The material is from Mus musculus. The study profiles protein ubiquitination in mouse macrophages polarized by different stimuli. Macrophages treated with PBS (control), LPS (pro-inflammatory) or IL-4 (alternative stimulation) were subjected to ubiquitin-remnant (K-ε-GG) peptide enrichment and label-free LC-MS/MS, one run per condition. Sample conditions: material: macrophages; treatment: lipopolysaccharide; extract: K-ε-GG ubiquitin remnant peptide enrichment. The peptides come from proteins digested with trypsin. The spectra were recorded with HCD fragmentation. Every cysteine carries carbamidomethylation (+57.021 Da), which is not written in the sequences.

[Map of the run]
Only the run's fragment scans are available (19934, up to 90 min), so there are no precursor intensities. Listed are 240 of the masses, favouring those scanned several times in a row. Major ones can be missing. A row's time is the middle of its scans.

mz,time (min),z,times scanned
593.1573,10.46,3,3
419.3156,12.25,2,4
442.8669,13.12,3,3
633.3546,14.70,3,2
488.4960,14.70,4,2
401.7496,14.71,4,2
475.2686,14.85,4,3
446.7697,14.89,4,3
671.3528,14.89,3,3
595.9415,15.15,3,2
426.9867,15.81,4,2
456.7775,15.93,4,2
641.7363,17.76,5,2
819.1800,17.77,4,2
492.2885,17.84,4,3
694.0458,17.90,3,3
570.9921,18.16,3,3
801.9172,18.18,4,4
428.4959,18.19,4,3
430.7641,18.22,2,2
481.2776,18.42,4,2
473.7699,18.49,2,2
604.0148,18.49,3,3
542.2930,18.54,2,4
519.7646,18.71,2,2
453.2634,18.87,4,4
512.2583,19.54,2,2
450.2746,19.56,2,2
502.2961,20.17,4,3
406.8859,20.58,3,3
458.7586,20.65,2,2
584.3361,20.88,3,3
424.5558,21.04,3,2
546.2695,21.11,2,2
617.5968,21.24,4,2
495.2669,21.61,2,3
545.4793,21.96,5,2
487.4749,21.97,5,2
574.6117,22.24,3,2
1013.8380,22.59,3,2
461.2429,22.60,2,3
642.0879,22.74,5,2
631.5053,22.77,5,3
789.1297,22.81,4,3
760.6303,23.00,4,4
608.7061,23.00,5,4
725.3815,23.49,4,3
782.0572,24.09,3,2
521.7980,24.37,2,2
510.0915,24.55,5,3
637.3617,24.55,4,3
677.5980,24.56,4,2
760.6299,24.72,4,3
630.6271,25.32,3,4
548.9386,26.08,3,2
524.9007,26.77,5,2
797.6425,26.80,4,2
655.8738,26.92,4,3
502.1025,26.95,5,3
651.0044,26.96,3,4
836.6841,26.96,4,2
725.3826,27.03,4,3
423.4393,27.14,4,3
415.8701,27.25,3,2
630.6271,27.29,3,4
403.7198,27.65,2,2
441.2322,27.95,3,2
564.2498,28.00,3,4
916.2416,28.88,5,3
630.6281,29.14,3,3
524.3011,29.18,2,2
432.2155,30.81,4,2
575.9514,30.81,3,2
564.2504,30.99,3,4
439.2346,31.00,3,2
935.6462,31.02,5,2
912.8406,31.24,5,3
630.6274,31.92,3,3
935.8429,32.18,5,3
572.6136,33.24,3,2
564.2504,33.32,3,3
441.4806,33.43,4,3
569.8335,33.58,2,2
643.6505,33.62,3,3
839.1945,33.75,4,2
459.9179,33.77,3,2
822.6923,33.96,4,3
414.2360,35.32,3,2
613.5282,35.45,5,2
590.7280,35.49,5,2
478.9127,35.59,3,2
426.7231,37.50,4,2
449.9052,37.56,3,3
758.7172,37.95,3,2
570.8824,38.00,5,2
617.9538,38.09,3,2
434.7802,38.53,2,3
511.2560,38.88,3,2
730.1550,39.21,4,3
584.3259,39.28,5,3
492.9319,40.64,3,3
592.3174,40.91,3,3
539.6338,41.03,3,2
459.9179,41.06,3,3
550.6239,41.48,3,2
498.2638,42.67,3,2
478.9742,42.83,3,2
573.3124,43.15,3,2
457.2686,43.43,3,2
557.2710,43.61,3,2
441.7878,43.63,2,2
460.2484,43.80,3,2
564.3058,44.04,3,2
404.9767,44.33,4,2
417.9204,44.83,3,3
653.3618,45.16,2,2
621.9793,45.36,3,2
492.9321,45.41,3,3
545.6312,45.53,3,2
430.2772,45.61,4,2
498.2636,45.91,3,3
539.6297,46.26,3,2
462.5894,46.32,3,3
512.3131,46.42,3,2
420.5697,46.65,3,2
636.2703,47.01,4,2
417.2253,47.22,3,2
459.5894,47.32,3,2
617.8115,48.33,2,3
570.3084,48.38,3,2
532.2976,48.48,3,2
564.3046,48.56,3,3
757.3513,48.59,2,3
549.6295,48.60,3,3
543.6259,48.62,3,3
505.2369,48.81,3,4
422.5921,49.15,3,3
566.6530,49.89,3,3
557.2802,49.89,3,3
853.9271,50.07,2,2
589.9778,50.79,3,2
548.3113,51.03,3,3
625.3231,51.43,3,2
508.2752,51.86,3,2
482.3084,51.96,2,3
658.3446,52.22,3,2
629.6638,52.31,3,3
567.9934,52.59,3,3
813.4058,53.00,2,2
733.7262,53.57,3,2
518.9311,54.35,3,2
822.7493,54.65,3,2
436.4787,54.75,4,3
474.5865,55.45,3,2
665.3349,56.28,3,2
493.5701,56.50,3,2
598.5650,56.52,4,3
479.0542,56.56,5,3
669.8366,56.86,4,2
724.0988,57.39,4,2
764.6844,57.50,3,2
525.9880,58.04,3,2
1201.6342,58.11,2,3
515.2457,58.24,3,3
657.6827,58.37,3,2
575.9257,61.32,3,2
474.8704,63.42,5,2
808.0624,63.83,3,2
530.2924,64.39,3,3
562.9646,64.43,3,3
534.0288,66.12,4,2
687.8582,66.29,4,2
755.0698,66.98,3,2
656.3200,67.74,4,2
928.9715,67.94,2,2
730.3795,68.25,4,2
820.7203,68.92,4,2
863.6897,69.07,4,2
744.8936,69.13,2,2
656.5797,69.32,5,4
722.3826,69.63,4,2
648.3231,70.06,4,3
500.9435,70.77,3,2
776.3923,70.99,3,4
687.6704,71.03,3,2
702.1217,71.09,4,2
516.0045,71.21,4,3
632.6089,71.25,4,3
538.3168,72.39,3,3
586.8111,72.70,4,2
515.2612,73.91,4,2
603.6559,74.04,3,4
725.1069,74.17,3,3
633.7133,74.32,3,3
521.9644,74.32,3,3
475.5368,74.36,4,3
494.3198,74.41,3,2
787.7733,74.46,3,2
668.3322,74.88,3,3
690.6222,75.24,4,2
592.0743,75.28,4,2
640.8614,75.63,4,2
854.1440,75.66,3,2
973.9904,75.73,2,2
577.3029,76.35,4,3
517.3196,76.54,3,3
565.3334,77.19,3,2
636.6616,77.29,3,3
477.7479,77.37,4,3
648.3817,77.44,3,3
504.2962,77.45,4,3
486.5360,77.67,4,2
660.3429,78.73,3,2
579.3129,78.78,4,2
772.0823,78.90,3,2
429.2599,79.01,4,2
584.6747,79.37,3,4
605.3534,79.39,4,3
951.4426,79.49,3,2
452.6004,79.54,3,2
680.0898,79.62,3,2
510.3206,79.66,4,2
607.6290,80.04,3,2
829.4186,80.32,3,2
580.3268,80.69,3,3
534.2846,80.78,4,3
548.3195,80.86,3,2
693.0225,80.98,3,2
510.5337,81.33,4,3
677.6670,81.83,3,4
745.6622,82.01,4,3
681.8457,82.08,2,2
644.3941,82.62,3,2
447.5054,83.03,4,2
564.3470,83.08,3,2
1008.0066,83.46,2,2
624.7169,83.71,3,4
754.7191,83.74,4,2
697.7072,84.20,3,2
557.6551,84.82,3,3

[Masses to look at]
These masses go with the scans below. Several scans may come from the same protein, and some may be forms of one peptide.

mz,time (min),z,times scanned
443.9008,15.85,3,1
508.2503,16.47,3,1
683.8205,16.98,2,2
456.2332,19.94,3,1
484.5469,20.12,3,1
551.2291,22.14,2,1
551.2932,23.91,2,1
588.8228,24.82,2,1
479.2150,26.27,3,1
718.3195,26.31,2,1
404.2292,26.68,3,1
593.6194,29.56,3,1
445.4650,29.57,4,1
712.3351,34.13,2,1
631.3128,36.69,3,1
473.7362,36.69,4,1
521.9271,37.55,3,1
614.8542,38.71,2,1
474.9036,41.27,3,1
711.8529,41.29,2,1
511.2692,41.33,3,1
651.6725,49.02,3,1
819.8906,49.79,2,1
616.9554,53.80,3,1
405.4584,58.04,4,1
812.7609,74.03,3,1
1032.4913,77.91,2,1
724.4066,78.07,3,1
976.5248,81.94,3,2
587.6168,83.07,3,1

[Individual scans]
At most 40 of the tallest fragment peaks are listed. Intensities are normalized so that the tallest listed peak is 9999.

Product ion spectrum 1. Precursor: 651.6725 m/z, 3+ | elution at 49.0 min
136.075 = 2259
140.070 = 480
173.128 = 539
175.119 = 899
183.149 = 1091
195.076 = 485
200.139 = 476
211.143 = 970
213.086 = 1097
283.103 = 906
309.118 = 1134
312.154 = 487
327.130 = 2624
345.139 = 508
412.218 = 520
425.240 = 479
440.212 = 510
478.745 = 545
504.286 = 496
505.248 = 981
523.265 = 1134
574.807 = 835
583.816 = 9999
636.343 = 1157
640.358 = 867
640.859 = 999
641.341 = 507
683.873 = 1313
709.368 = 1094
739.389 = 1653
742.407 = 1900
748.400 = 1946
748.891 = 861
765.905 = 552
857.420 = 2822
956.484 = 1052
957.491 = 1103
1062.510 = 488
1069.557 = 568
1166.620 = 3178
Sequence: ETNLESLPLVDTHSK(+114.04)R
Chance of being right: 99%
Source protein: Vimentin (Vim, P20152)
Interpreted peaks: 583.816 (y(9)++), 1166.620 (y(9)+), 857.420 (y(6)+), 327.130 (b(3)-H2O+), 748.400 (y(12)++), 742.407 (y(5)+), 739.389 (y(12)-H2O++), 683.873 (y(11)++), 957.491 (y(7)+ iso1), 213.086 (b(2)-H2O+), 183.149 (int. LP-CO), 956.484 (y(7)+), 640.859 (y(10)++ iso1), 211.143 (int. LP), 175.119 (y(1)+), 640.358 (y(10)++), 574.807 (y(9)-H2O++), 1069.557 (y(8)+), 478.745 (y(7)++), 440.212 (b(4)-H2O+), 345.139 (b(3)+), 641.341 (y(4)+), 504.286 (y(3)+), 425.240 (int. PLVD)

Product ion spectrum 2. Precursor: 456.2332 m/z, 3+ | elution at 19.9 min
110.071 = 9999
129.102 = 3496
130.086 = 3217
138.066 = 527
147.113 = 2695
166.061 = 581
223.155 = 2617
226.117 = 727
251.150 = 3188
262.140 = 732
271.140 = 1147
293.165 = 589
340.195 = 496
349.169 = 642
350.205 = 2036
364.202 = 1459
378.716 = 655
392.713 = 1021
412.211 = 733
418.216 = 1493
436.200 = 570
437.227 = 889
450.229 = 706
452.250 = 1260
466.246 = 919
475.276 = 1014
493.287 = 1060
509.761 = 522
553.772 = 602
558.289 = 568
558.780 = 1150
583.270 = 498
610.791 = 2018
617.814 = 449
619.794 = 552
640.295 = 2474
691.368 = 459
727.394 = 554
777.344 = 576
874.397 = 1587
Sequence: HLK(+114.04)PHGFSSDK
Chance of being right: 99%
Source protein: Cyclic AMP-dependent transcription factor ATF-4 (Atf4, Q06507)
Interpreted peaks: 110.071 (H immonium), 129.102 (y(1)-H2O+), 130.086 (y(1)-NH3+), 251.150 (b(2)+), 147.113 (y(1)+), 223.155 (a(2)+), 640.295 (y(6)+), 610.791 (b(10)++), 874.397 (y(8)+), 364.202 (b(5)++), 558.780 (y(9)++), 493.287 (b(3)+), 392.713 (b(6)++), 475.276 (b(3)-H2O+), 466.246 (b(7)++), 262.140 (y(2)+), 450.229 (p-H2O+++), 349.169 (y(3)+), 777.344 (y(7)+), 436.200 (y(4)+), 727.394 (b(5)+), 509.761 (b(8)++), 583.270 (y(5)+), 340.195 (int. K(+114.04)P)

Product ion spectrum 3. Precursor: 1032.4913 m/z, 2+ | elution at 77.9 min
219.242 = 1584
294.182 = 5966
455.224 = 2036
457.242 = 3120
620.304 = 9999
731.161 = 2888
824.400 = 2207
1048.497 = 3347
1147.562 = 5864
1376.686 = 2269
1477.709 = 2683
Sequence: ETK(+114.04)DTDIVDEAIYYFK
Chance of being right: 90%
Source protein: Actin-related protein 2/3 complex subunit 3 (Arpc3, Q9JM76)
Interpreted peaks: 620.304 (y(4)+), 294.182 (y(2)+), 1147.562 (y(9)+), 1048.497 (y(8)+), 457.242 (y(3)+), 455.224 (b(3)-H2O+)

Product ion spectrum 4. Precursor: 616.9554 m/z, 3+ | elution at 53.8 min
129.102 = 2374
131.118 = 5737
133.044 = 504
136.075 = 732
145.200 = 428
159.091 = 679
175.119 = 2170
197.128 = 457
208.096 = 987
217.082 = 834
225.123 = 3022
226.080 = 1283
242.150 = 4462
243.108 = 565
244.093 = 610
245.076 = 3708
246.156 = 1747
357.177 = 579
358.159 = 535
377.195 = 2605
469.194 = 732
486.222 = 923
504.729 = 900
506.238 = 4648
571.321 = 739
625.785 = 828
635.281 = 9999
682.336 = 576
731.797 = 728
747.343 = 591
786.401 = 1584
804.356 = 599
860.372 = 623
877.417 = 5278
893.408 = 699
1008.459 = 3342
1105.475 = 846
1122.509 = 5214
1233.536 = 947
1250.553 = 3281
Sequence: LQDEIQNMK(+114.04)EEMAR
Chance of being right: 99%
Source protein: Vimentin (Vim, P20152)
Interpreted peaks: 635.281 (y(5)+), 877.417 (y(6)+), 1122.509 (y(8)+), 506.238 (y(4)+), 242.150 (b(2)+), 245.076 (int. DE), 1008.459 (y(7)+), 1250.553 (y(9)+), 225.123 (b(2)-NH3+), 377.195 (y(3)+), 175.119 (y(1)+), 246.156 (y(2)+), 1233.536 (y(9)-NH3+), 486.222 (b(4)+), 504.729 (y(7)++), 1105.475 (y(8)-NH3+), 217.082 (int. DE-CO), 625.785 (y(9)++), 469.194 (b(4)-NH3+), 244.093 (int. QD), 804.356 (y(12)++), 357.177 (b(3)+), 682.336 (y(10)++), 243.108 (int. QN), 358.159 (int. DEI)

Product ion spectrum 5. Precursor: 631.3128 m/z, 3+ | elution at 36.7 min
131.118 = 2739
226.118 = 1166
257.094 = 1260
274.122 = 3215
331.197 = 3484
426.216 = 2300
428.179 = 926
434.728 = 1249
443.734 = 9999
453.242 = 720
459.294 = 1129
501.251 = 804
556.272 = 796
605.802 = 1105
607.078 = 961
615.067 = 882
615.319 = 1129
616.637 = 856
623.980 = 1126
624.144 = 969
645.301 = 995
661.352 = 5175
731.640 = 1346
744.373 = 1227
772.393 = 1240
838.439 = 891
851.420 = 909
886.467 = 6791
Sequence: LCEK(+114.04)VFDPQSDKPSK
Chance of being right: 99%
Source protein: Actin-related protein 2/3 complex subunit 3 (Arpc3, Q9JM76)
Interpreted peaks: 443.734 (y(8)++), 886.467 (y(8)+), 661.352 (y(6)+), 331.197 (y(3)+), 274.122 (b(2)+), 434.728 (y(8)-H2O++), 772.393 (y(7)-NH3+), 744.373 (b(5)+), 226.118 (int. PQ), 459.294 (y(4)+), 615.319 (y(11)-H2O++), 645.301 (b(4)+), 428.179 (int. DPQS), 501.251 (y(9)++), 556.272 (int. PQSDK)

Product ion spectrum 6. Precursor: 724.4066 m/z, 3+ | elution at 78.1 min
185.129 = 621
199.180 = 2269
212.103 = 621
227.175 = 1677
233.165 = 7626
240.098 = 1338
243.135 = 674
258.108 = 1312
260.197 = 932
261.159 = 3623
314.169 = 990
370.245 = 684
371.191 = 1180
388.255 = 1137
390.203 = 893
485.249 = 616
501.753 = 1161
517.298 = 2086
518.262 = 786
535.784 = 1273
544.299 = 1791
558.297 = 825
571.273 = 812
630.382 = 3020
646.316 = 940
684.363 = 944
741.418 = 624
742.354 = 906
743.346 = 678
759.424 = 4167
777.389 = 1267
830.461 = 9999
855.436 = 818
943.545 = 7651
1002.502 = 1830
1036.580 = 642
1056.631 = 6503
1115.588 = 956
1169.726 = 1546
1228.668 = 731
Sequence: FLEQQNK(+114.04)ILLAELEQLK
Chance of being right: 99%
Source protein: Vimentin (Vim, P20152)
Interpreted peaks: 830.461 (y(7)+), 943.545 (y(8)+), 233.165 (a(2)+), 1056.631 (y(9)+), 759.424 (y(6)+), 261.159 (b(2)+), 630.382 (y(5)+), 199.180 (int. IL-CO), 517.298 (y(4)+), 1002.502 (b(7)+), 227.175 (int. IL), 1169.726 (y(10)+), 240.098 (int. EQ-H2O), 258.108 (int. EQ), 371.191 (int. LEQ), 501.753 (b(7)++), 388.255 (y(3)+), 314.169 (int. LAE), 1115.588 (b(8)+), 646.316 (b(5)+), 260.197 (y(2)+), 742.354 (b(6)-H2O+), 390.203 (b(3)+), 558.297 (b(8)++), 518.262 (b(4)+), 1228.668 (b(9)+), 370.245 (y(3)-H2O+), 243.135 (int. LE), 741.418 (y(6)-H2O+), 185.129 (int. LA), 485.249 (int. QNK(+114.04))

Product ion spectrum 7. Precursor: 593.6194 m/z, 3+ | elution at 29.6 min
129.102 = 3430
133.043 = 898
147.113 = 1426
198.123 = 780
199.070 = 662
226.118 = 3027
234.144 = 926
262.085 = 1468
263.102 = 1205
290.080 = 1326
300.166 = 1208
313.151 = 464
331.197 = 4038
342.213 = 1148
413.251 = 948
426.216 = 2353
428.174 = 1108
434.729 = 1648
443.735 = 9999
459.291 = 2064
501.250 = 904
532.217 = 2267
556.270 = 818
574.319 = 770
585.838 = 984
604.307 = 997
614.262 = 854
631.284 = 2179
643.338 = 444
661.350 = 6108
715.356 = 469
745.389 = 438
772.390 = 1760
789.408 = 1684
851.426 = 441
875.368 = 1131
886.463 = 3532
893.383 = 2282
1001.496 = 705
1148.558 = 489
Against scan 5, this peptide measures about 113.08 Da lighter. Recurring here: that scan's y(3)+, y(4)+, y(6)+, y(8)+, y(8)++ and y(9)++. Shifted by that mass: scan 5's b(4)+ to 532.217 (b(3)+ here), b(5)+ to 631.284 (b(4)+ here).
Sequence: CEK(+114.04)VFDPQSDKPSK
Chance of being right: 99%
Source protein: Actin-related protein 2/3 complex subunit 3 (Arpc3, Q9JM76)
Interpreted peaks: 443.735 (y(8)++), 661.350 (y(6)+), 331.197 (y(3)+), 886.463 (y(8)+), 129.102 (y(1)-H2O+), 226.118 (int. PQ), 893.383 (b(6)+), 532.217 (b(3)+), 631.284 (b(4)+), 459.291 (y(4)+), 772.390 (y(7)-NH3+), 789.408 (y(7)+), 434.729 (y(8)-H2O++), 262.085 (a(2)+), 147.113 (y(1)+), 290.080 (b(2)+), 263.102 (int. FD), 342.213 (int. K(+114.04)V), 875.368 (b(6)-H2O+), 428.174 (int. DPQS), 604.307 (int. K(+114.04)VFD), 234.144 (y(2)+), 501.250 (y(9)++), 133.043 (a(1)+), 614.262 (b(4)-NH3+), 556.270 (int. PQSDK), 198.123 (int. PQ-CO), 574.319 (y(5)+), 1001.496 (y(9)+), 1148.558 (y(10)+), 313.151 (int. PQS), 643.338 (y(6)-H2O+), 745.389 (y(12)++)

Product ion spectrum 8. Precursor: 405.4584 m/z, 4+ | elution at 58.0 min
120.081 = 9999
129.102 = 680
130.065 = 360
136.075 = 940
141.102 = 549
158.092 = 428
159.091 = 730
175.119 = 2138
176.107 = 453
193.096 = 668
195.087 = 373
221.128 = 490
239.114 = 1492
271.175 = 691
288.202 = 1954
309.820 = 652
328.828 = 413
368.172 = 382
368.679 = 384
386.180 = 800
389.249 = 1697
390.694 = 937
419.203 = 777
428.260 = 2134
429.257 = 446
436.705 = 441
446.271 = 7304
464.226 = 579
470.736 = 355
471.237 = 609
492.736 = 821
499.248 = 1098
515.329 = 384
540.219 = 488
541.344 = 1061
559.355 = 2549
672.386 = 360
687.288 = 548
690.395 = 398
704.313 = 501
Sequence: FTHWDK(+114.04)MLGTLR
Chance of being right: 99%
Source protein: Cholesterol 25-hydroxylase (Ch25h, Q9Z0F5)
Interpreted peaks: 120.081 (F immonium), 446.271 (y(4)+), 559.355 (y(5)+), 175.119 (y(1)+), 428.260 (y(4)-H2O+), 288.202 (y(2)+), 389.249 (y(3)+), 239.114 (int. TH), 541.344 (y(5)-H2O+), 386.180 (b(3)+), 159.091 (W immonium), 271.175 (y(2)-NH3+), 687.288 (b(5)+), 221.128 (a(2)+), 540.219 (int. THWD), 158.092 (y(1)-NH3+), 690.395 (y(6)+), 368.172 (b(3)-H2O+), 672.386 (y(6)-H2O+)

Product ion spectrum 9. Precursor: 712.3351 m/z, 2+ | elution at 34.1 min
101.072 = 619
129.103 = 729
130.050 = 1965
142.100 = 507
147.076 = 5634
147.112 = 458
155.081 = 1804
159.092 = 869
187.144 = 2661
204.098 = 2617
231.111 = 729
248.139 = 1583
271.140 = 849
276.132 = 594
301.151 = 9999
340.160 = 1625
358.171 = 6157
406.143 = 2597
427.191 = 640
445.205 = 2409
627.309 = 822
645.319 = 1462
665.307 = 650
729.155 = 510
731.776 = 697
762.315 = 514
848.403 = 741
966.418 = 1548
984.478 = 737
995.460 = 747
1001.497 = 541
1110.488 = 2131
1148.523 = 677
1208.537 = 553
Sequence: QFM(+15.99)NK(+114.04)SLSGPGQ
Chance of being right: 99%
Source protein: Actin-related protein 2/3 complex subunit 3 (Arpc3, Q9JM76)
Interpreted peaks: 301.151 (y(3)+), 358.171 (y(4)+), 147.076 (y(1)+), 204.098 (y(2)+), 406.143 (b(3)-NH3+), 445.205 (y(5)+), 130.050 (y(1)-NH3+), 155.081 (int. GP), 340.160 (y(4)-H2O+), 248.139 (a(2)+), 645.319 (y(7)+), 627.309 (y(7)-H2O+), 984.478 (y(9)-NH3+), 1148.523 (y(10)+), 427.191 (y(5)-H2O+), 101.072 (a(1)+), 276.132 (b(2)+), 1001.497 (y(9)+), 762.315 (b(5)-NH3+)

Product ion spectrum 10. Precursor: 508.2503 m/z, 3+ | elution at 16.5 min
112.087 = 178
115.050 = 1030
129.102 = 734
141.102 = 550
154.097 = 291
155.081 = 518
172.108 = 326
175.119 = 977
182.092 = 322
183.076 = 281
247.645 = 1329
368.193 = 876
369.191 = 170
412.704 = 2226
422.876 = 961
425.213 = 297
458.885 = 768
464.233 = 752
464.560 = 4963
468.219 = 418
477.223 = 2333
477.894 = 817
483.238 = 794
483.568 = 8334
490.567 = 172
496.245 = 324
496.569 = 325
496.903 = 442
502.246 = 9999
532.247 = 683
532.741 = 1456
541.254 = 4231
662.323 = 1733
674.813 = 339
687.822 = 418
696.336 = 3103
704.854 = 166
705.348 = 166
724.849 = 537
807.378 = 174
Sequence: QAK(+114.04)QESNEYRR
Chance of being right: 99%
Source protein: Vimentin (Vim, P20152)
Interpreted peaks: 502.246 (p-H2O+++), 541.254 (y(8)++), 477.223 (y(7)++), 412.704 (y(6)++), 662.323 (y(9)++), 532.741 (y(8)-NH3++), 247.645 (y(3)++), 175.119 (y(1)+), 532.247 (y(8)-H2O++), 468.219 (y(7)-H2O++), 674.813 (b(10)++), 172.108 (a(2)+), 182.092 (b(2)-H2O+), 425.213 (b(3)-NH3+), 183.076 (b(2)-NH3+), 112.087 (R-NH3 immonium), 807.378 (y(6)-NH3+), 369.191 (y(5)++)

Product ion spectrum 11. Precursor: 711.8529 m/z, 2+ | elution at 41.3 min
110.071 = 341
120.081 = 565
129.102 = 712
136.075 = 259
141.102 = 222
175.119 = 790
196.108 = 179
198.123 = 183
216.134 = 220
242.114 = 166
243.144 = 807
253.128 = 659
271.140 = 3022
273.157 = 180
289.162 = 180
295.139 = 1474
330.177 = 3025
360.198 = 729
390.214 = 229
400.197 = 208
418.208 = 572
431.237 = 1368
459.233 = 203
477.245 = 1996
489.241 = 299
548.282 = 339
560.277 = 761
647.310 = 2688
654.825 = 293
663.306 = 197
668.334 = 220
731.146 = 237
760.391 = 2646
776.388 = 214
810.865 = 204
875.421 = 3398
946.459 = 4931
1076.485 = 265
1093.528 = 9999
Sequence: SK(+114.04)FADLSEAANR
Chance of being right: 99%
Source protein: Vimentin (Vim, P20152)
Interpreted peaks: 1093.528 (y(10)+), 946.459 (y(9)+), 875.421 (y(8)+), 330.177 (b(2)+), 647.310 (y(6)+), 760.391 (y(7)+), 477.245 (b(3)+), 431.237 (y(4)+), 175.119 (y(1)+), 560.277 (y(5)+), 360.198 (y(3)+), 120.081 (F immonium), 548.282 (b(4)+), 390.214 (int. K(+114.04)F), 668.334 (y(11)++), 776.388 (b(6)+), 459.233 (b(3)-H2O+), 663.306 (b(5)+), 289.162 (y(2)+)

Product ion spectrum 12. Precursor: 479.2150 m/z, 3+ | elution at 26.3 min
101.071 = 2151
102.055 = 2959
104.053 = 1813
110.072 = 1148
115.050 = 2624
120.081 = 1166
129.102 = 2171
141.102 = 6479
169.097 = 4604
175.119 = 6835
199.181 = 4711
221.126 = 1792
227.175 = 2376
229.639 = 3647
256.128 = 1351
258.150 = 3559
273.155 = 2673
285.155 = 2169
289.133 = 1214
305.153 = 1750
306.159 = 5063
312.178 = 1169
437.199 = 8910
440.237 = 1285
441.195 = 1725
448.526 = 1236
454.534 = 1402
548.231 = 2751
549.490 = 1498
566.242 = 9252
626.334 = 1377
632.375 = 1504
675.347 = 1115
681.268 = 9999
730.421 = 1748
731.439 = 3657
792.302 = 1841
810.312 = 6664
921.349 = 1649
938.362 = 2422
Sequence: PASK(+114.04)QEDEMMR
Chance of being right: 99%
Source protein: Actin-related protein 2/3 complex subunit 3 (Arpc3, Q9JM76)
Interpreted peaks: 681.268 (y(5)+), 566.242 (y(4)+), 437.199 (y(3)+), 175.119 (y(1)+), 810.312 (y(6)+), 141.102 (a(2)+), 306.159 (y(2)+), 169.097 (b(2)+), 102.055 (E immonium), 548.231 (y(4)-H2O+), 938.362 (y(7)+), 101.071 (Q immonium), 792.302 (y(6)-H2O+), 104.053 (M immonium), 305.153 (b(5)-NH3++), 921.349 (y(7)-NH3+), 256.128 (b(3)+), 289.133 (y(2)-NH3+)

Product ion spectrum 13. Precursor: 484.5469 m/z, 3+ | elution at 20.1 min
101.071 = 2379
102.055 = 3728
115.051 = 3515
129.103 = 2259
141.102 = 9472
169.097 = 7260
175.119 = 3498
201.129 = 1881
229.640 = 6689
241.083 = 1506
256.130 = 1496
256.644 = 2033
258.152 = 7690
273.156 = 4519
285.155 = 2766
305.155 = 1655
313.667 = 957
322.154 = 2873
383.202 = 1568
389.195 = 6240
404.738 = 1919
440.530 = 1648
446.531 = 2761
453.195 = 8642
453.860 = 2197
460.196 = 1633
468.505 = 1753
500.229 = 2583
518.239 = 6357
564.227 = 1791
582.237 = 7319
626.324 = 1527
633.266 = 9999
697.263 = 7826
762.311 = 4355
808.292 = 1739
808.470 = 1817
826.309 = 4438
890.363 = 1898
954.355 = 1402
Compared with scan 12, this peptide measures about 16.00 Da heavier. The peaks in common include scan 12's b(2)+, b(3)+ and y(1)+. Shifted by that mass: scan 12's y(2)+ to 322.154, y(3)+ to 453.195, y(4)+ to 582.237, y(5)+ to 697.263, y(6)+ to 826.309.
Sequence: PASK(+114.04)QEDEMM(+15.99)R
Chance of being right: 90%
Not ruled out: PASK(+114.04)QEDEM(+15.99)MR (confidence 5%)
Source protein: Actin-related protein 2/3 complex subunit 3 (Arpc3, Q9JM76)
Interpreted peaks under the best match: 633.266 (y(9)-H2O++), 141.102 (a(2)+), 453.195 (y(3)+), 697.263 (y(5)+), 582.237 (y(4)+), 169.097 (b(2)+), 518.239 (y(4)-CH4SO+), 389.195 (y(3)-CH4SO+), 826.309 (y(6)+), 762.311 (y(6)-CH4SO+), 102.055 (E immonium), 175.119 (y(1)+), 322.154 (y(2)+), 500.229 (b(8)++), 101.071 (Q immonium), 890.363 (y(7)-CH4SO+), 564.227 (y(4)-H2O+), 808.292 (y(6)-H2O+), 305.155 (b(5)-NH3++), 626.324 (b(5)+), 256.130 (b(3)+), 954.355 (y(7)+), 313.667 (b(5)++)

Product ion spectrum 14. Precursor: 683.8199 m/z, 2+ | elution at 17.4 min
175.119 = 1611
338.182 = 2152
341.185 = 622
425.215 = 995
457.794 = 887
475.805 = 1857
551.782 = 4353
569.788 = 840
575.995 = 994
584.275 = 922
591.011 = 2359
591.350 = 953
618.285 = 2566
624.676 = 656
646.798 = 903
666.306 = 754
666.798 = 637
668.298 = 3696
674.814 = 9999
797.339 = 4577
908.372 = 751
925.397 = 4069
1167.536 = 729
Sequence: QAK(+114.04)QESNEYR
Chance of being right: 99%
Source protein: Vimentin (Vim, P20152)
Interpreted peaks: 674.814 (p-H2O++), 797.339 (y(6)+), 925.397 (y(7)+), 668.298 (y(5)+), 338.182 (y(2)+), 175.119 (y(1)+), 425.215 (b(3)-NH3+), 584.275 (y(8)++), 908.372 (y(7)-NH3+), 1167.536 (y(8)+)

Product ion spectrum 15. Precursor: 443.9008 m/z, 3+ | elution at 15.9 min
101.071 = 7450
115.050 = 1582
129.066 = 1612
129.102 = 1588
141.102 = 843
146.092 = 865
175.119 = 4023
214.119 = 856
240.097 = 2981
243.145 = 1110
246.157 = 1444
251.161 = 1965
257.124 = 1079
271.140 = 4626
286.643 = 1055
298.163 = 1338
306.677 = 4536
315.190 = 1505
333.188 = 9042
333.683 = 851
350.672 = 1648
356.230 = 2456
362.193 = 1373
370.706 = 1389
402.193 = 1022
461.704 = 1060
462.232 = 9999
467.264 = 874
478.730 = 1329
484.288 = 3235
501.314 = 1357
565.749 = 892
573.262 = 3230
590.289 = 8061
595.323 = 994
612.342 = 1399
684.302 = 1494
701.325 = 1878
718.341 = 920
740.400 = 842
Sequence: LK(+114.04)QQQQESAR
Chance of being right: 98%
Source protein: Pre-mRNA-splicing regulator WTAP (Wtap, Q9ER69)
Interpreted peaks: 462.232 (y(4)+), 333.188 (y(3)+), 590.289 (y(5)+), 101.071 (Q immonium), 306.677 (b(4)++), 175.119 (y(1)+), 484.288 (b(3)+), 573.262 (y(5)-NH3+), 356.230 (b(2)+), 701.325 (y(6)-NH3+), 350.672 (y(6)-H2O++), 246.157 (y(2)+), 612.342 (b(4)+), 370.706 (b(5)++), 362.193 (b(5)-NH3++), 298.163 (b(4)-NH3++), 478.730 (y(8)-H2O++), 257.124 (int. QQ), 286.643 (y(5)-H2O++), 595.323 (b(4)-NH3+), 718.341 (y(6)+), 467.264 (b(3)-NH3+), 740.400 (b(5)+)

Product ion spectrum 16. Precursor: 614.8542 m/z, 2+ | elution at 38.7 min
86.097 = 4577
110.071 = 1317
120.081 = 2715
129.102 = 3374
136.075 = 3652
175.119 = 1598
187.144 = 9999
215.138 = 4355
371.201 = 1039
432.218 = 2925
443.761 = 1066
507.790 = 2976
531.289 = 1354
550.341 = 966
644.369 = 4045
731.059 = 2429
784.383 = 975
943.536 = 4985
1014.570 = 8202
Sequence: TLAGK(+114.04)LVEQR
Chance of being right: 99%
Source protein: Elongator complex protein 1 (Elp1, Q7TT37)
Interpreted peaks: 187.144 (a(2)+), 1014.570 (y(8)+), 943.536 (y(7)+), 86.097 (L/I immonium), 215.138 (b(2)+), 644.369 (y(5)+), 507.790 (y(8)++), 432.218 (y(3)+), 175.119 (y(1)+), 531.289 (y(4)+), 443.761 (y(6)++), 371.201 (int. AGK(+114.04))

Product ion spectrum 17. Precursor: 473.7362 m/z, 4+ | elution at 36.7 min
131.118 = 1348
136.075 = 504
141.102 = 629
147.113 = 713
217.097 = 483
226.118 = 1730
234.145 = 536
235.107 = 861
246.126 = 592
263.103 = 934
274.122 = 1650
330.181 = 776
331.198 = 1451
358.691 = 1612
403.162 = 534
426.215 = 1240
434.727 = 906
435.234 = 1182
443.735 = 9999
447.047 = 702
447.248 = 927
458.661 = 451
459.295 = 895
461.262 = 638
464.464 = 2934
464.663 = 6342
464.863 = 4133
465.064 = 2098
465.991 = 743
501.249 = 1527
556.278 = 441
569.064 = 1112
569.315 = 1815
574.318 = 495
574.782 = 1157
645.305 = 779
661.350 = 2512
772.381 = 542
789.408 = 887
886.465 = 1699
The same neutral mass as scan 5, in a different charge state and at about the same time. Shared peaks include that scan's b(2)+, b(4)+, y(3)+, y(4)+, y(6)+, y(8)+, y(8)++ and y(9)++.
Sequence: LCEK(+114.04)VFDPQSDKPSK
Chance of being right: 99%
Source protein: Actin-related protein 2/3 complex subunit 3 (Arpc3, Q9JM76)
Interpreted peaks: 443.735 (y(8)++), 661.350 (y(6)+), 226.118 (int. PQ), 886.465 (y(8)+), 274.122 (b(2)+), 501.249 (y(9)++), 331.198 (y(3)+), 574.782 (y(10)++), 263.103 (int. FD), 434.727 (y(8)-H2O++), 459.295 (y(4)+), 789.408 (y(7)+), 235.107 (int. FD-CO), 645.305 (b(4)+), 147.113 (y(1)+), 246.126 (a(2)+), 772.381 (y(7)-NH3+), 234.145 (y(2)+), 403.162 (b(3)+), 574.318 (y(5)+)

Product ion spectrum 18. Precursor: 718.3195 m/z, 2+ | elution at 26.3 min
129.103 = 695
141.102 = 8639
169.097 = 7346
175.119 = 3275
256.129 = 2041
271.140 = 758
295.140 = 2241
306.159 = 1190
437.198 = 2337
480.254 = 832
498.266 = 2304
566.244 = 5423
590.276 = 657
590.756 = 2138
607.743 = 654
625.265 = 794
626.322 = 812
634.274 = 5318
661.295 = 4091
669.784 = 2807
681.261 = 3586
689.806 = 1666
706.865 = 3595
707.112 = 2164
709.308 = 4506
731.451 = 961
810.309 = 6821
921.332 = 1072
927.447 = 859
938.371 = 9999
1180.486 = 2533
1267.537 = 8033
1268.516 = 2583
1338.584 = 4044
The same neutral mass as scan 12, in a different charge state and at about the same time. Shared peaks include that scan's b(3)+, y(1)+, y(2)+, y(3)+, y(4)+, y(5)+, y(6)+ and y(7)+.
Sequence: PASK(+114.04)QEDEMMR
Chance of being right: 99%
Source protein: Actin-related protein 2/3 complex subunit 3 (Arpc3, Q9JM76)
Interpreted peaks: 938.371 (y(7)+), 141.102 (a(2)+), 1267.537 (y(9)+), 169.097 (b(2)+), 810.309 (y(6)+), 566.244 (y(4)+), 634.274 (y(9)++), 709.308 (p-H2O++), 1338.584 (y(10)+), 681.261 (y(5)+), 175.119 (y(1)+), 669.784 (y(10)++), 1180.486 (y(8)+), 437.198 (y(3)+), 498.266 (b(4)+), 590.756 (y(8)++), 256.129 (b(3)+), 306.159 (y(2)+), 921.332 (y(7)-NH3+), 480.254 (b(4)-H2O+), 626.322 (b(5)+), 625.265 (y(9)-H2O++)

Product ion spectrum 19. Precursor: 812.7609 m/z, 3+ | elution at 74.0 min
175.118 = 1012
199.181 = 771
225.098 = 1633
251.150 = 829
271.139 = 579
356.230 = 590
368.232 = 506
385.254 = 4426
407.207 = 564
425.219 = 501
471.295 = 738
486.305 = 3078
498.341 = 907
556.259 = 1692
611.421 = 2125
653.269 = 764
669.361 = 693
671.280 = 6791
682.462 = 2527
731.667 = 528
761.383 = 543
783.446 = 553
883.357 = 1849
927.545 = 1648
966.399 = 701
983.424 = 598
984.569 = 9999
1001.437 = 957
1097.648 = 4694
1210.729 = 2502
Sequence: HSSLMDPDTK(+114.04)LIGNMALLPLR
Chance of being right: 99%
Source protein: Actin-related protein 2/3 complex subunit 3 (Arpc3, Q9JM76)
Interpreted peaks: 984.569 (y(9)+), 671.280 (b(6)+), 1097.648 (y(10)+), 385.254 (y(3)+), 682.462 (y(6)+), 1210.729 (y(11)+), 611.421 (y(5)+), 883.357 (b(8)+), 556.259 (b(5)+), 927.545 (y(8)+), 225.098 (b(2)+), 175.118 (y(1)+), 498.341 (y(4)+), 653.269 (b(6)-H2O+), 966.399 (b(9)-H2O+), 669.361 (int. PDTK(+114.04)L), 356.230 (int. K(+114.04)L), 407.207 (b(4)-H2O+), 368.232 (y(3)-NH3+), 425.219 (b(4)+)

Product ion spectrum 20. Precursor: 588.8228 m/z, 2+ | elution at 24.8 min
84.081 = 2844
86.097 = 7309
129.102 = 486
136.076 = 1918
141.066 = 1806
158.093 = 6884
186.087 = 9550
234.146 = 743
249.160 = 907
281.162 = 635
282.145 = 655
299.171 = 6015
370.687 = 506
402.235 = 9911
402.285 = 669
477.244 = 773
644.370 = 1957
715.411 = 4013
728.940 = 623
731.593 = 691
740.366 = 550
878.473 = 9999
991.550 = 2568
Sequence: NAIYAK(+114.04)PASK
Chance of being right: 99%
Source protein: Actin-related protein 2/3 complex subunit 3 (Arpc3, Q9JM76)
Interpreted peaks: 878.473 (y(7)+), 402.235 (y(4)+), 186.087 (b(2)+), 86.097 (L/I immonium), 158.093 (a(2)+), 299.171 (b(3)+), 715.411 (y(6)+), 84.081 (K-NH3 immonium), 991.550 (y(8)+), 644.370 (y(5)+), 136.076 (Y immonium), 477.244 (int. YAK(+114.04)), 234.146 (y(2)+), 282.145 (b(3)-NH3+), 281.162 (b(3)-H2O+), 129.102 (y(1)-H2O+)

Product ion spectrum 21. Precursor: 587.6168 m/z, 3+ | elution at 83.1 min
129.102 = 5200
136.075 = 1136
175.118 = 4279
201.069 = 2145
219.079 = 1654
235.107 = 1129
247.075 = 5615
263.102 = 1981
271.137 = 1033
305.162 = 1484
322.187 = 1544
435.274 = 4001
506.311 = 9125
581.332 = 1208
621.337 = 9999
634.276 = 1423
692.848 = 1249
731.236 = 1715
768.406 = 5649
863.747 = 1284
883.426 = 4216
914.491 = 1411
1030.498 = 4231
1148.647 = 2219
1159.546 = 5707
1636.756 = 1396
Sequence: MDLK(+114.04)EFDFDALFR
Chance of being right: 99%
Source protein: Cyclic AMP-dependent transcription factor ATF-4 (Atf4, Q06507)
Interpreted peaks: 621.337 (y(5)+), 506.311 (y(4)+), 1159.546 (y(9)+), 768.406 (y(6)+), 247.075 (b(2)+), 175.118 (y(1)+), 1030.498 (y(8)+), 883.426 (y(7)+), 435.274 (y(3)+), 263.102 (int. FD), 219.079 (a(2)+), 322.187 (y(2)+), 305.162 (y(2)-NH3+), 235.107 (int. FD-CO)

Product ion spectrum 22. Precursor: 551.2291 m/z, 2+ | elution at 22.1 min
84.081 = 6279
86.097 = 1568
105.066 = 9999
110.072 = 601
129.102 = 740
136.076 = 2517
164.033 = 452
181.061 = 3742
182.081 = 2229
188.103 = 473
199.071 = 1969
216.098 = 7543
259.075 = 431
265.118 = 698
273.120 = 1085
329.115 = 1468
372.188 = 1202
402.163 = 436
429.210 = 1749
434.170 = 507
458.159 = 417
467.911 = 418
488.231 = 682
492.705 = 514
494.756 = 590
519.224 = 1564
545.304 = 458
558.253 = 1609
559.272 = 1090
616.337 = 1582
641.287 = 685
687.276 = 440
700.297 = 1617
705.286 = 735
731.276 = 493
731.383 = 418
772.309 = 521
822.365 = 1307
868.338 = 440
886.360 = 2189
Sequence: SQGEK(+114.04)EM(+15.99)Y
Chance of being right: 99%
Source protein: Actin-related protein 2/3 complex subunit 3 (Arpc3, Q9JM76)
Interpreted peaks: 216.098 (b(2)+), 136.076 (Y immonium), 182.081 (y(1)+), 886.360 (y(6)+), 199.071 (b(2)-NH3+), 429.210 (int. GEK(+114.04)), 700.297 (y(4)+), 558.253 (int. GEK(+114.04)E), 519.224 (int. K(+114.04)EM(+15.99)), 329.115 (y(2)+), 822.365 (y(6)-CH4SO+), 273.120 (b(3)+), 265.118 (y(2)-CH4SO+), 188.103 (a(2)+), 402.163 (b(4)+), 458.159 (y(3)+)

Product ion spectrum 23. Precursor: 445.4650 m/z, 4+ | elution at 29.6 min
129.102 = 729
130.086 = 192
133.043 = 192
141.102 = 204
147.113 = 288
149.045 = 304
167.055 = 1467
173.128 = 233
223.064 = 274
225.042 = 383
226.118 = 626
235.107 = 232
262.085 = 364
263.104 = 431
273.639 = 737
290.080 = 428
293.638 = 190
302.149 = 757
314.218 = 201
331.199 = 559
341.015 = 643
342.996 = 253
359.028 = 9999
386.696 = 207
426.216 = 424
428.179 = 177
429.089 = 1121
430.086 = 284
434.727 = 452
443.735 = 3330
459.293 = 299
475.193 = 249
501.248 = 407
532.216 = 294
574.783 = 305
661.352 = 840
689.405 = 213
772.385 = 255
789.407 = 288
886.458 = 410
The same neutral mass as scan 7, in a different charge state and at about the same time. Recurring here: scan 7's y(1)+, y(3)+, y(4)+, y(6)+, y(7)+, y(8)+, y(8)++ and y(9)++.
Sequence: CEK(+114.04)VFDPQSDKPSK
Chance of being right: 99%
Source protein: Actin-related protein 2/3 complex subunit 3 (Arpc3, Q9JM76)
Interpreted peaks: 443.735 (y(8)++), 661.352 (y(6)+), 129.102 (y(1)-H2O+), 331.199 (y(3)+), 434.727 (y(8)-H2O++), 290.080 (b(2)+), 886.458 (y(8)+), 501.248 (y(9)++), 262.085 (a(2)+), 574.783 (y(10)++), 459.293 (y(4)+), 532.216 (b(3)+), 789.407 (y(7)+), 147.113 (y(1)+), 772.385 (y(7)-NH3+), 386.696 (y(7)-NH3++), 130.086 (y(1)-NH3+), 133.043 (a(1)+), 428.179 (int. DPQS)

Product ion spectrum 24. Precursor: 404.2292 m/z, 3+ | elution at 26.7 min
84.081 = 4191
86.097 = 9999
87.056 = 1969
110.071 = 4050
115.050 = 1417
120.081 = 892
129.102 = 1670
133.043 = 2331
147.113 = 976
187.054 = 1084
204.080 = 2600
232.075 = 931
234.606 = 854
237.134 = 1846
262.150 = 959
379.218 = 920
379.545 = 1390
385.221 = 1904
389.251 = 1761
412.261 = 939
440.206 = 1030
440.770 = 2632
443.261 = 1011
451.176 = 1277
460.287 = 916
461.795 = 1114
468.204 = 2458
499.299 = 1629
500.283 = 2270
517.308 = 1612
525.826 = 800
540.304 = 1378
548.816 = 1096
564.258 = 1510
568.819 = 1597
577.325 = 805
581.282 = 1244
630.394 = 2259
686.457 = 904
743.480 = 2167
Sequence: CAVHLIQK(+114.04)K
Chance of being right: 98%
Source protein: Cholesterol 25-hydroxylase (Ch25h, Q9Z0F5)
Interpreted peaks: 86.097 (L/I immonium), 84.081 (K-NH3 immonium), 110.071 (H immonium), 440.770 (y(6)++), 204.080 (a(2)+), 468.204 (b(4)+), 133.043 (a(1)+), 500.283 (y(3)-NH3+), 630.394 (y(4)+), 743.480 (y(5)+), 237.134 (int. VH), 389.251 (y(2)+), 129.102 (y(1)-H2O+), 499.299 (y(3)-H2O+), 517.308 (y(3)+), 581.282 (b(5)+), 440.206 (a(4)+), 147.113 (y(1)+), 232.075 (b(2)+), 234.606 (b(4)++), 525.826 (y(8)++)

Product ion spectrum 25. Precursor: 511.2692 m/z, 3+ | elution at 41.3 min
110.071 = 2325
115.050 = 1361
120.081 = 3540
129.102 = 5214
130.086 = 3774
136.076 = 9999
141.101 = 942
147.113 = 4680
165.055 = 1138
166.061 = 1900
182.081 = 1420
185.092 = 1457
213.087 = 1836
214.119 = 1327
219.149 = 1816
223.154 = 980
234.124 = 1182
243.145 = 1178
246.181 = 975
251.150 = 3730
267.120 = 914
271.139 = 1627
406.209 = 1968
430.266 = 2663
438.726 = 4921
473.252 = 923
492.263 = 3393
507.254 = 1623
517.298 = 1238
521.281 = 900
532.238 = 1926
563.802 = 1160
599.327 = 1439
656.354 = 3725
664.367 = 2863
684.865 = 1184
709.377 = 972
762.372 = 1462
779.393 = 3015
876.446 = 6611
Sequence: YK(+114.04)IHPDFSPSVK
Chance of being right: 99%
Source protein: Cholesterol 25-hydroxylase (Ch25h, Q9Z0F5)
Interpreted peaks: 136.076 (Y immonium), 876.446 (y(8)+), 129.102 (y(1)-H2O+), 438.726 (y(8)++), 147.113 (y(1)+), 130.086 (y(1)-NH3+), 251.150 (int. IH), 656.354 (b(4)+), 120.081 (F immonium), 779.393 (y(7)+), 664.367 (y(6)+), 430.266 (y(4)+), 110.071 (H immonium), 406.209 (b(2)+), 213.087 (int. PD), 507.254 (y(9)++), 762.372 (y(7)-NH3+), 185.092 (int. SP), 517.298 (y(5)+), 684.865 (y(11)++), 563.802 (y(10)++), 223.154 (int. IH-CO), 246.181 (y(2)+)

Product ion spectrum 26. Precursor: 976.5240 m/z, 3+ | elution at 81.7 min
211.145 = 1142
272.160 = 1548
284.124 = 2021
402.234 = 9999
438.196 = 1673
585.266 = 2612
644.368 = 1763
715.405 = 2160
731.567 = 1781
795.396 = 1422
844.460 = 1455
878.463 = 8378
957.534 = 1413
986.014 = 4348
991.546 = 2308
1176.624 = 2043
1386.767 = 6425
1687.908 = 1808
Relative to scan 20, this peptide measures about 1750.92 Da heavier. Shared peaks include that scan's y(4)+, y(5)+, y(6)+, y(7)+ and y(8)+.
Sequence: TLGITNFPIPGEPGFPLNAIYAK(+114.04)PASK
Chance of being right: 90%
Source protein: Actin-related protein 2/3 complex subunit 3 (Arpc3, Q9JM76)
Interpreted peaks: 402.234 (y(4)+), 878.463 (y(7)+), 1386.767 (y(12)+), 986.014 (y(18)++), 585.266 (int. PGEPGF), 991.546 (y(8)+), 715.405 (y(6)+), 1176.624 (y(10)+), 284.124 (int. PGE), 1687.908 (y(15)+), 644.368 (y(5)+), 438.196 (int. PGEPG), 272.160 (b(3)+), 844.460 (b(8)+), 957.534 (b(9)+), 211.145 (int. PI)

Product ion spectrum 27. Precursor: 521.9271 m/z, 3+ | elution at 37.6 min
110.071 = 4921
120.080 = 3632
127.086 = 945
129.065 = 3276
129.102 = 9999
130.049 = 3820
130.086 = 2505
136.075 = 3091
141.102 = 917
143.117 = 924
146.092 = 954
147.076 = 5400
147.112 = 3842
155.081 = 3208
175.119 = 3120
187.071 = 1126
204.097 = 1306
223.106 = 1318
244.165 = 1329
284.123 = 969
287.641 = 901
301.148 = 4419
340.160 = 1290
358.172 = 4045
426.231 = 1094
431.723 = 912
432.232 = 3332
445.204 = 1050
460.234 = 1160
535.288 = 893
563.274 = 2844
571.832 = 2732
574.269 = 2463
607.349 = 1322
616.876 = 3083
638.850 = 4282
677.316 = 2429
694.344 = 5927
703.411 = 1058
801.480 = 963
Compared with scan 9, this peptide measures about 140.10 Da heavier. Recurring here: scan 9's y(1)+, y(2)+, y(3)+, y(4)+ and y(5)+.
Sequence: RQFMNK(+114.04)SLSGPGQ
Chance of being right: 99%
Source protein: Actin-related protein 2/3 complex subunit 3 (Arpc3, Q9JM76)
Interpreted peaks: 147.076 (y(1)+), 301.148 (y(3)+), 358.172 (y(4)+), 130.049 (y(1)-NH3+), 120.080 (F immonium), 432.232 (b(3)+), 129.065 (y(1)-H2O+), 563.274 (b(4)+), 677.316 (b(5)+), 204.097 (y(2)+), 340.160 (y(4)-H2O+), 460.234 (b(6)++), 187.071 (y(2)-NH3+), 445.204 (y(5)+), 284.123 (y(3)-NH3+)

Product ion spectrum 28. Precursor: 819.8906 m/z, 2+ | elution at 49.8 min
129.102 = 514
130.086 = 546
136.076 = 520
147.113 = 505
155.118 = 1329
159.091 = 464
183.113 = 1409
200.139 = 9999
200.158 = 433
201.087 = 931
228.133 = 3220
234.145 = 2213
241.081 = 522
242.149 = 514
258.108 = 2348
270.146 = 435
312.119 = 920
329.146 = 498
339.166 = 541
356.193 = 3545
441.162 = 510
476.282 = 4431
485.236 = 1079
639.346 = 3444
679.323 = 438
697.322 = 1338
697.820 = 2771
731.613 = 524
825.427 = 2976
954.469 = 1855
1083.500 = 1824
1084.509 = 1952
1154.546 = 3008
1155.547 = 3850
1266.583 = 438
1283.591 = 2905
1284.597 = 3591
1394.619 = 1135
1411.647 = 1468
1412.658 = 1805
Sequence: NLQEAEEWYK(+114.04)SK
Chance of being right: 99%
Source protein: Vimentin (Vim, P20152) (or a close relative)
Interpreted peaks: 200.139 (a(2)+), 476.282 (y(3)+), 1155.547 (y(8)+ iso1), 1284.597 (y(9)+ iso1), 356.193 (b(3)+), 639.346 (y(4)+), 228.133 (b(2)+), 1154.546 (y(8)+), 825.427 (y(5)+), 1283.591 (y(9)+), 697.820 (y(10)-NH3++), 258.108 (int. QE), 234.145 (y(2)+), 1084.509 (y(7)+ iso1), 954.469 (y(6)+), 1083.500 (y(7)+), 1412.658 (y(10)+ iso1), 1411.647 (y(10)+), 697.322 (y(10)-H2O++), 1394.619 (y(10)-NH3+), 485.236 (b(4)+), 201.087 (int. EA), 130.086 (y(1)-NH3+), 339.166 (b(3)-NH3+), 136.076 (Y immonium), 129.102 (y(1)-H2O+), 242.149 (int. LQ), 147.113 (y(1)+), 329.146 (int. QEA), 159.091 (W immonium), 679.323 (int. WYK(+114.04)S)

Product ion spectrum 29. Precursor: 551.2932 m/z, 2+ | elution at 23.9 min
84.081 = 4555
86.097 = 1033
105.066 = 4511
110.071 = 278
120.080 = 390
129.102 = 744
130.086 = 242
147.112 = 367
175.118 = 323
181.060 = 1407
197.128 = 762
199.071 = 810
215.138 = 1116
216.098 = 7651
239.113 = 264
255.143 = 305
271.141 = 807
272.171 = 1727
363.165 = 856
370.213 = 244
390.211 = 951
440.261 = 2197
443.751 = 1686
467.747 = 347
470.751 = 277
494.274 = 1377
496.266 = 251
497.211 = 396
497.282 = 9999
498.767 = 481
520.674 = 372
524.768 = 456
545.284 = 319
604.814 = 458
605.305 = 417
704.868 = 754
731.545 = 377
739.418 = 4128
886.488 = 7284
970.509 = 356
Sequence: SQFK(+114.04)GPAPR
Chance of being right: 99%
Source protein: Actin-related protein 2/3 complex subunit 3 (Arpc3, Q9JM76)
Interpreted peaks: 497.282 (y(5)+), 216.098 (b(2)+), 886.488 (y(7)+), 739.418 (y(6)+), 440.261 (y(4)+), 272.171 (y(2)+), 443.751 (y(7)++), 390.211 (int. FK(+114.04)), 363.165 (b(3)+), 199.071 (b(2)-NH3+), 605.305 (b(4)+), 120.080 (F immonium), 175.118 (y(1)+), 255.143 (y(2)-NH3+), 370.213 (y(6)++)

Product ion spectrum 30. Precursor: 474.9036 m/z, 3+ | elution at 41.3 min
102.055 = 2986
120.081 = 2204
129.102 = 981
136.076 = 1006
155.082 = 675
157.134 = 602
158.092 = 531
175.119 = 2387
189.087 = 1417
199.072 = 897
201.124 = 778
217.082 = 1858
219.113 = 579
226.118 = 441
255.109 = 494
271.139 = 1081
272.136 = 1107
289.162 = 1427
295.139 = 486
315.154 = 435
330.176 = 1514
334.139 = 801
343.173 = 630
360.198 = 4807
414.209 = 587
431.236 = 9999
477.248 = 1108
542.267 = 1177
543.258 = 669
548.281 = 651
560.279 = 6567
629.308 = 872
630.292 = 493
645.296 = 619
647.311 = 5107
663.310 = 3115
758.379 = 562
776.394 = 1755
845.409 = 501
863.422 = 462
Same neutral mass as scan 11, in a different charge state and at about the same time. The peaks in common include scan 11's b(5)+, b(6)+, y(1)+, y(2)+, y(3)+, y(4)+, y(5)+ and y(6)+.
Sequence: SK(+114.04)FADLSEAANR
Chance of being right: 99%
Source protein: Vimentin (Vim, P20152)
Interpreted peaks: 431.236 (y(4)+), 560.279 (y(5)+), 647.311 (y(6)+), 360.198 (y(3)+), 663.310 (b(5)+), 102.055 (E immonium), 175.119 (y(1)+), 120.081 (F immonium), 217.082 (int. SE), 776.394 (b(6)+), 330.176 (b(2)+), 289.162 (y(2)+), 189.087 (int. SE-CO), 542.267 (y(5)-H2O+), 477.248 (b(3)+), 272.136 (y(2)-NH3+), 199.072 (int. SE-H2O), 334.139 (int. FAD), 201.124 (int. LS), 543.258 (y(5)-NH3+), 548.281 (b(4)+), 343.173 (y(3)-NH3+), 645.296 (b(5)-H2O+), 414.209 (y(4)-NH3+), 219.113 (int. FA), 758.379 (b(6)-H2O+), 158.092 (y(1)-NH3+), 845.409 (b(7)-H2O+), 863.422 (b(7)+), 315.154 (y(6)-H2O++)

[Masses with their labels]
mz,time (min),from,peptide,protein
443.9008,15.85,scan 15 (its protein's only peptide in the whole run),LK(+114.04)QQQQESAR,Wtap (rests on one peptide)
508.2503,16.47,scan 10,QAK(+114.04)QESNEYRR,Vim
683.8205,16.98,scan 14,QAK(+114.04)QESNEYR,Vim
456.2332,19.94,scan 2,HLK(+114.04)PHGFSSDK,Atf4
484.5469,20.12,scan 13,PASK(+114.04)QEDEMM(+15.99)R (site uncertain),Arpc3
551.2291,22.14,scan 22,SQGEK(+114.04)EM(+15.99)Y,Arpc3
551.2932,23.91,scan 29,SQFK(+114.04)GPAPR,Arpc3
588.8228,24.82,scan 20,NAIYAK(+114.04)PASK,Arpc3
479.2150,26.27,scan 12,PASK(+114.04)QEDEMMR,Arpc3
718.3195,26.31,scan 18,PASK(+114.04)QEDEMMR,Arpc3
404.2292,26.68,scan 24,CAVHLIQK(+114.04)K,Ch25h
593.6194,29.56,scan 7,CEK(+114.04)VFDPQSDKPSK,Arpc3
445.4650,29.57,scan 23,CEK(+114.04)VFDPQSDKPSK,Arpc3
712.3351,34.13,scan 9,QFM(+15.99)NK(+114.04)SLSGPGQ,Arpc3
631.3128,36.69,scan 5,LCEK(+114.04)VFDPQSDKPSK,Arpc3
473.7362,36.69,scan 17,LCEK(+114.04)VFDPQSDKPSK,Arpc3
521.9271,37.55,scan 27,RQFMNK(+114.04)SLSGPGQ,Arpc3
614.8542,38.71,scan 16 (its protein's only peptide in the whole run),TLAGK(+114.04)LVEQR,Elp1 (rests on one peptide)
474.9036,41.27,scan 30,SK(+114.04)FADLSEAANR,Vim
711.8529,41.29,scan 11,SK(+114.04)FADLSEAANR,Vim
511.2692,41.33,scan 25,YK(+114.04)IHPDFSPSVK,Ch25h
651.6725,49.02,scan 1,ETNLESLPLVDTHSK(+114.04)R,Vim
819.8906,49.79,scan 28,NLQEAEEWYK(+114.04)SK,Vim (or a close relative)
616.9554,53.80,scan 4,LQDEIQNMK(+114.04)EEMAR,Vim
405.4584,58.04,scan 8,FTHWDK(+114.04)MLGTLR,Ch25h
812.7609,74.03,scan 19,HSSLMDPDTK(+114.04)LIGNMALLPLR,Arpc3
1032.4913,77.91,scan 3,ETK(+114.04)DTDIVDEAIYYFK,Arpc3
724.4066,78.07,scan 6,FLEQQNK(+114.04)ILLAELEQLK,Vim
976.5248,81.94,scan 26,TLGITNFPIPGEPGFPLNAIYAK(+114.04)PASK,Arpc3
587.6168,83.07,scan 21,MDLK(+114.04)EFDFDALFR,Atf4

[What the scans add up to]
- Scans 1, 4, 6, 10, 11, 14, 28 and 30: 7 peptides of Vimentin (Vim, P20152). These scans cover residues 123-139, 283-304, 311-321, 365-378 and 425-440 of its 466 residues. 1 of the peptides could also come from a close relative.
- Scans 2 and 21: 2 peptides of Cyclic AMP-dependent transcription factor ATF-4 (Atf4, Q06507). These scans cover residues 43-53 and 88-100 of its 349 residues.
- Scans 3, 5, 7, 9, 12, 13, 17, 18, 19, 20, 22, 23, 26, 27 and 29: 11 peptides of Actin-related protein 2/3 complex subunit 3 (Arpc3, Q9JM76). These scans cover residues 5-50, 89-130, 144-158 and 166-178 of its 178 residues.
- Scans 8, 24 and 25: 3 peptides of Cholesterol 25-hydroxylase (Ch25h, Q9Z0F5). These scans cover residues 71-82, 254-265 and 287-295 of its 298 residues.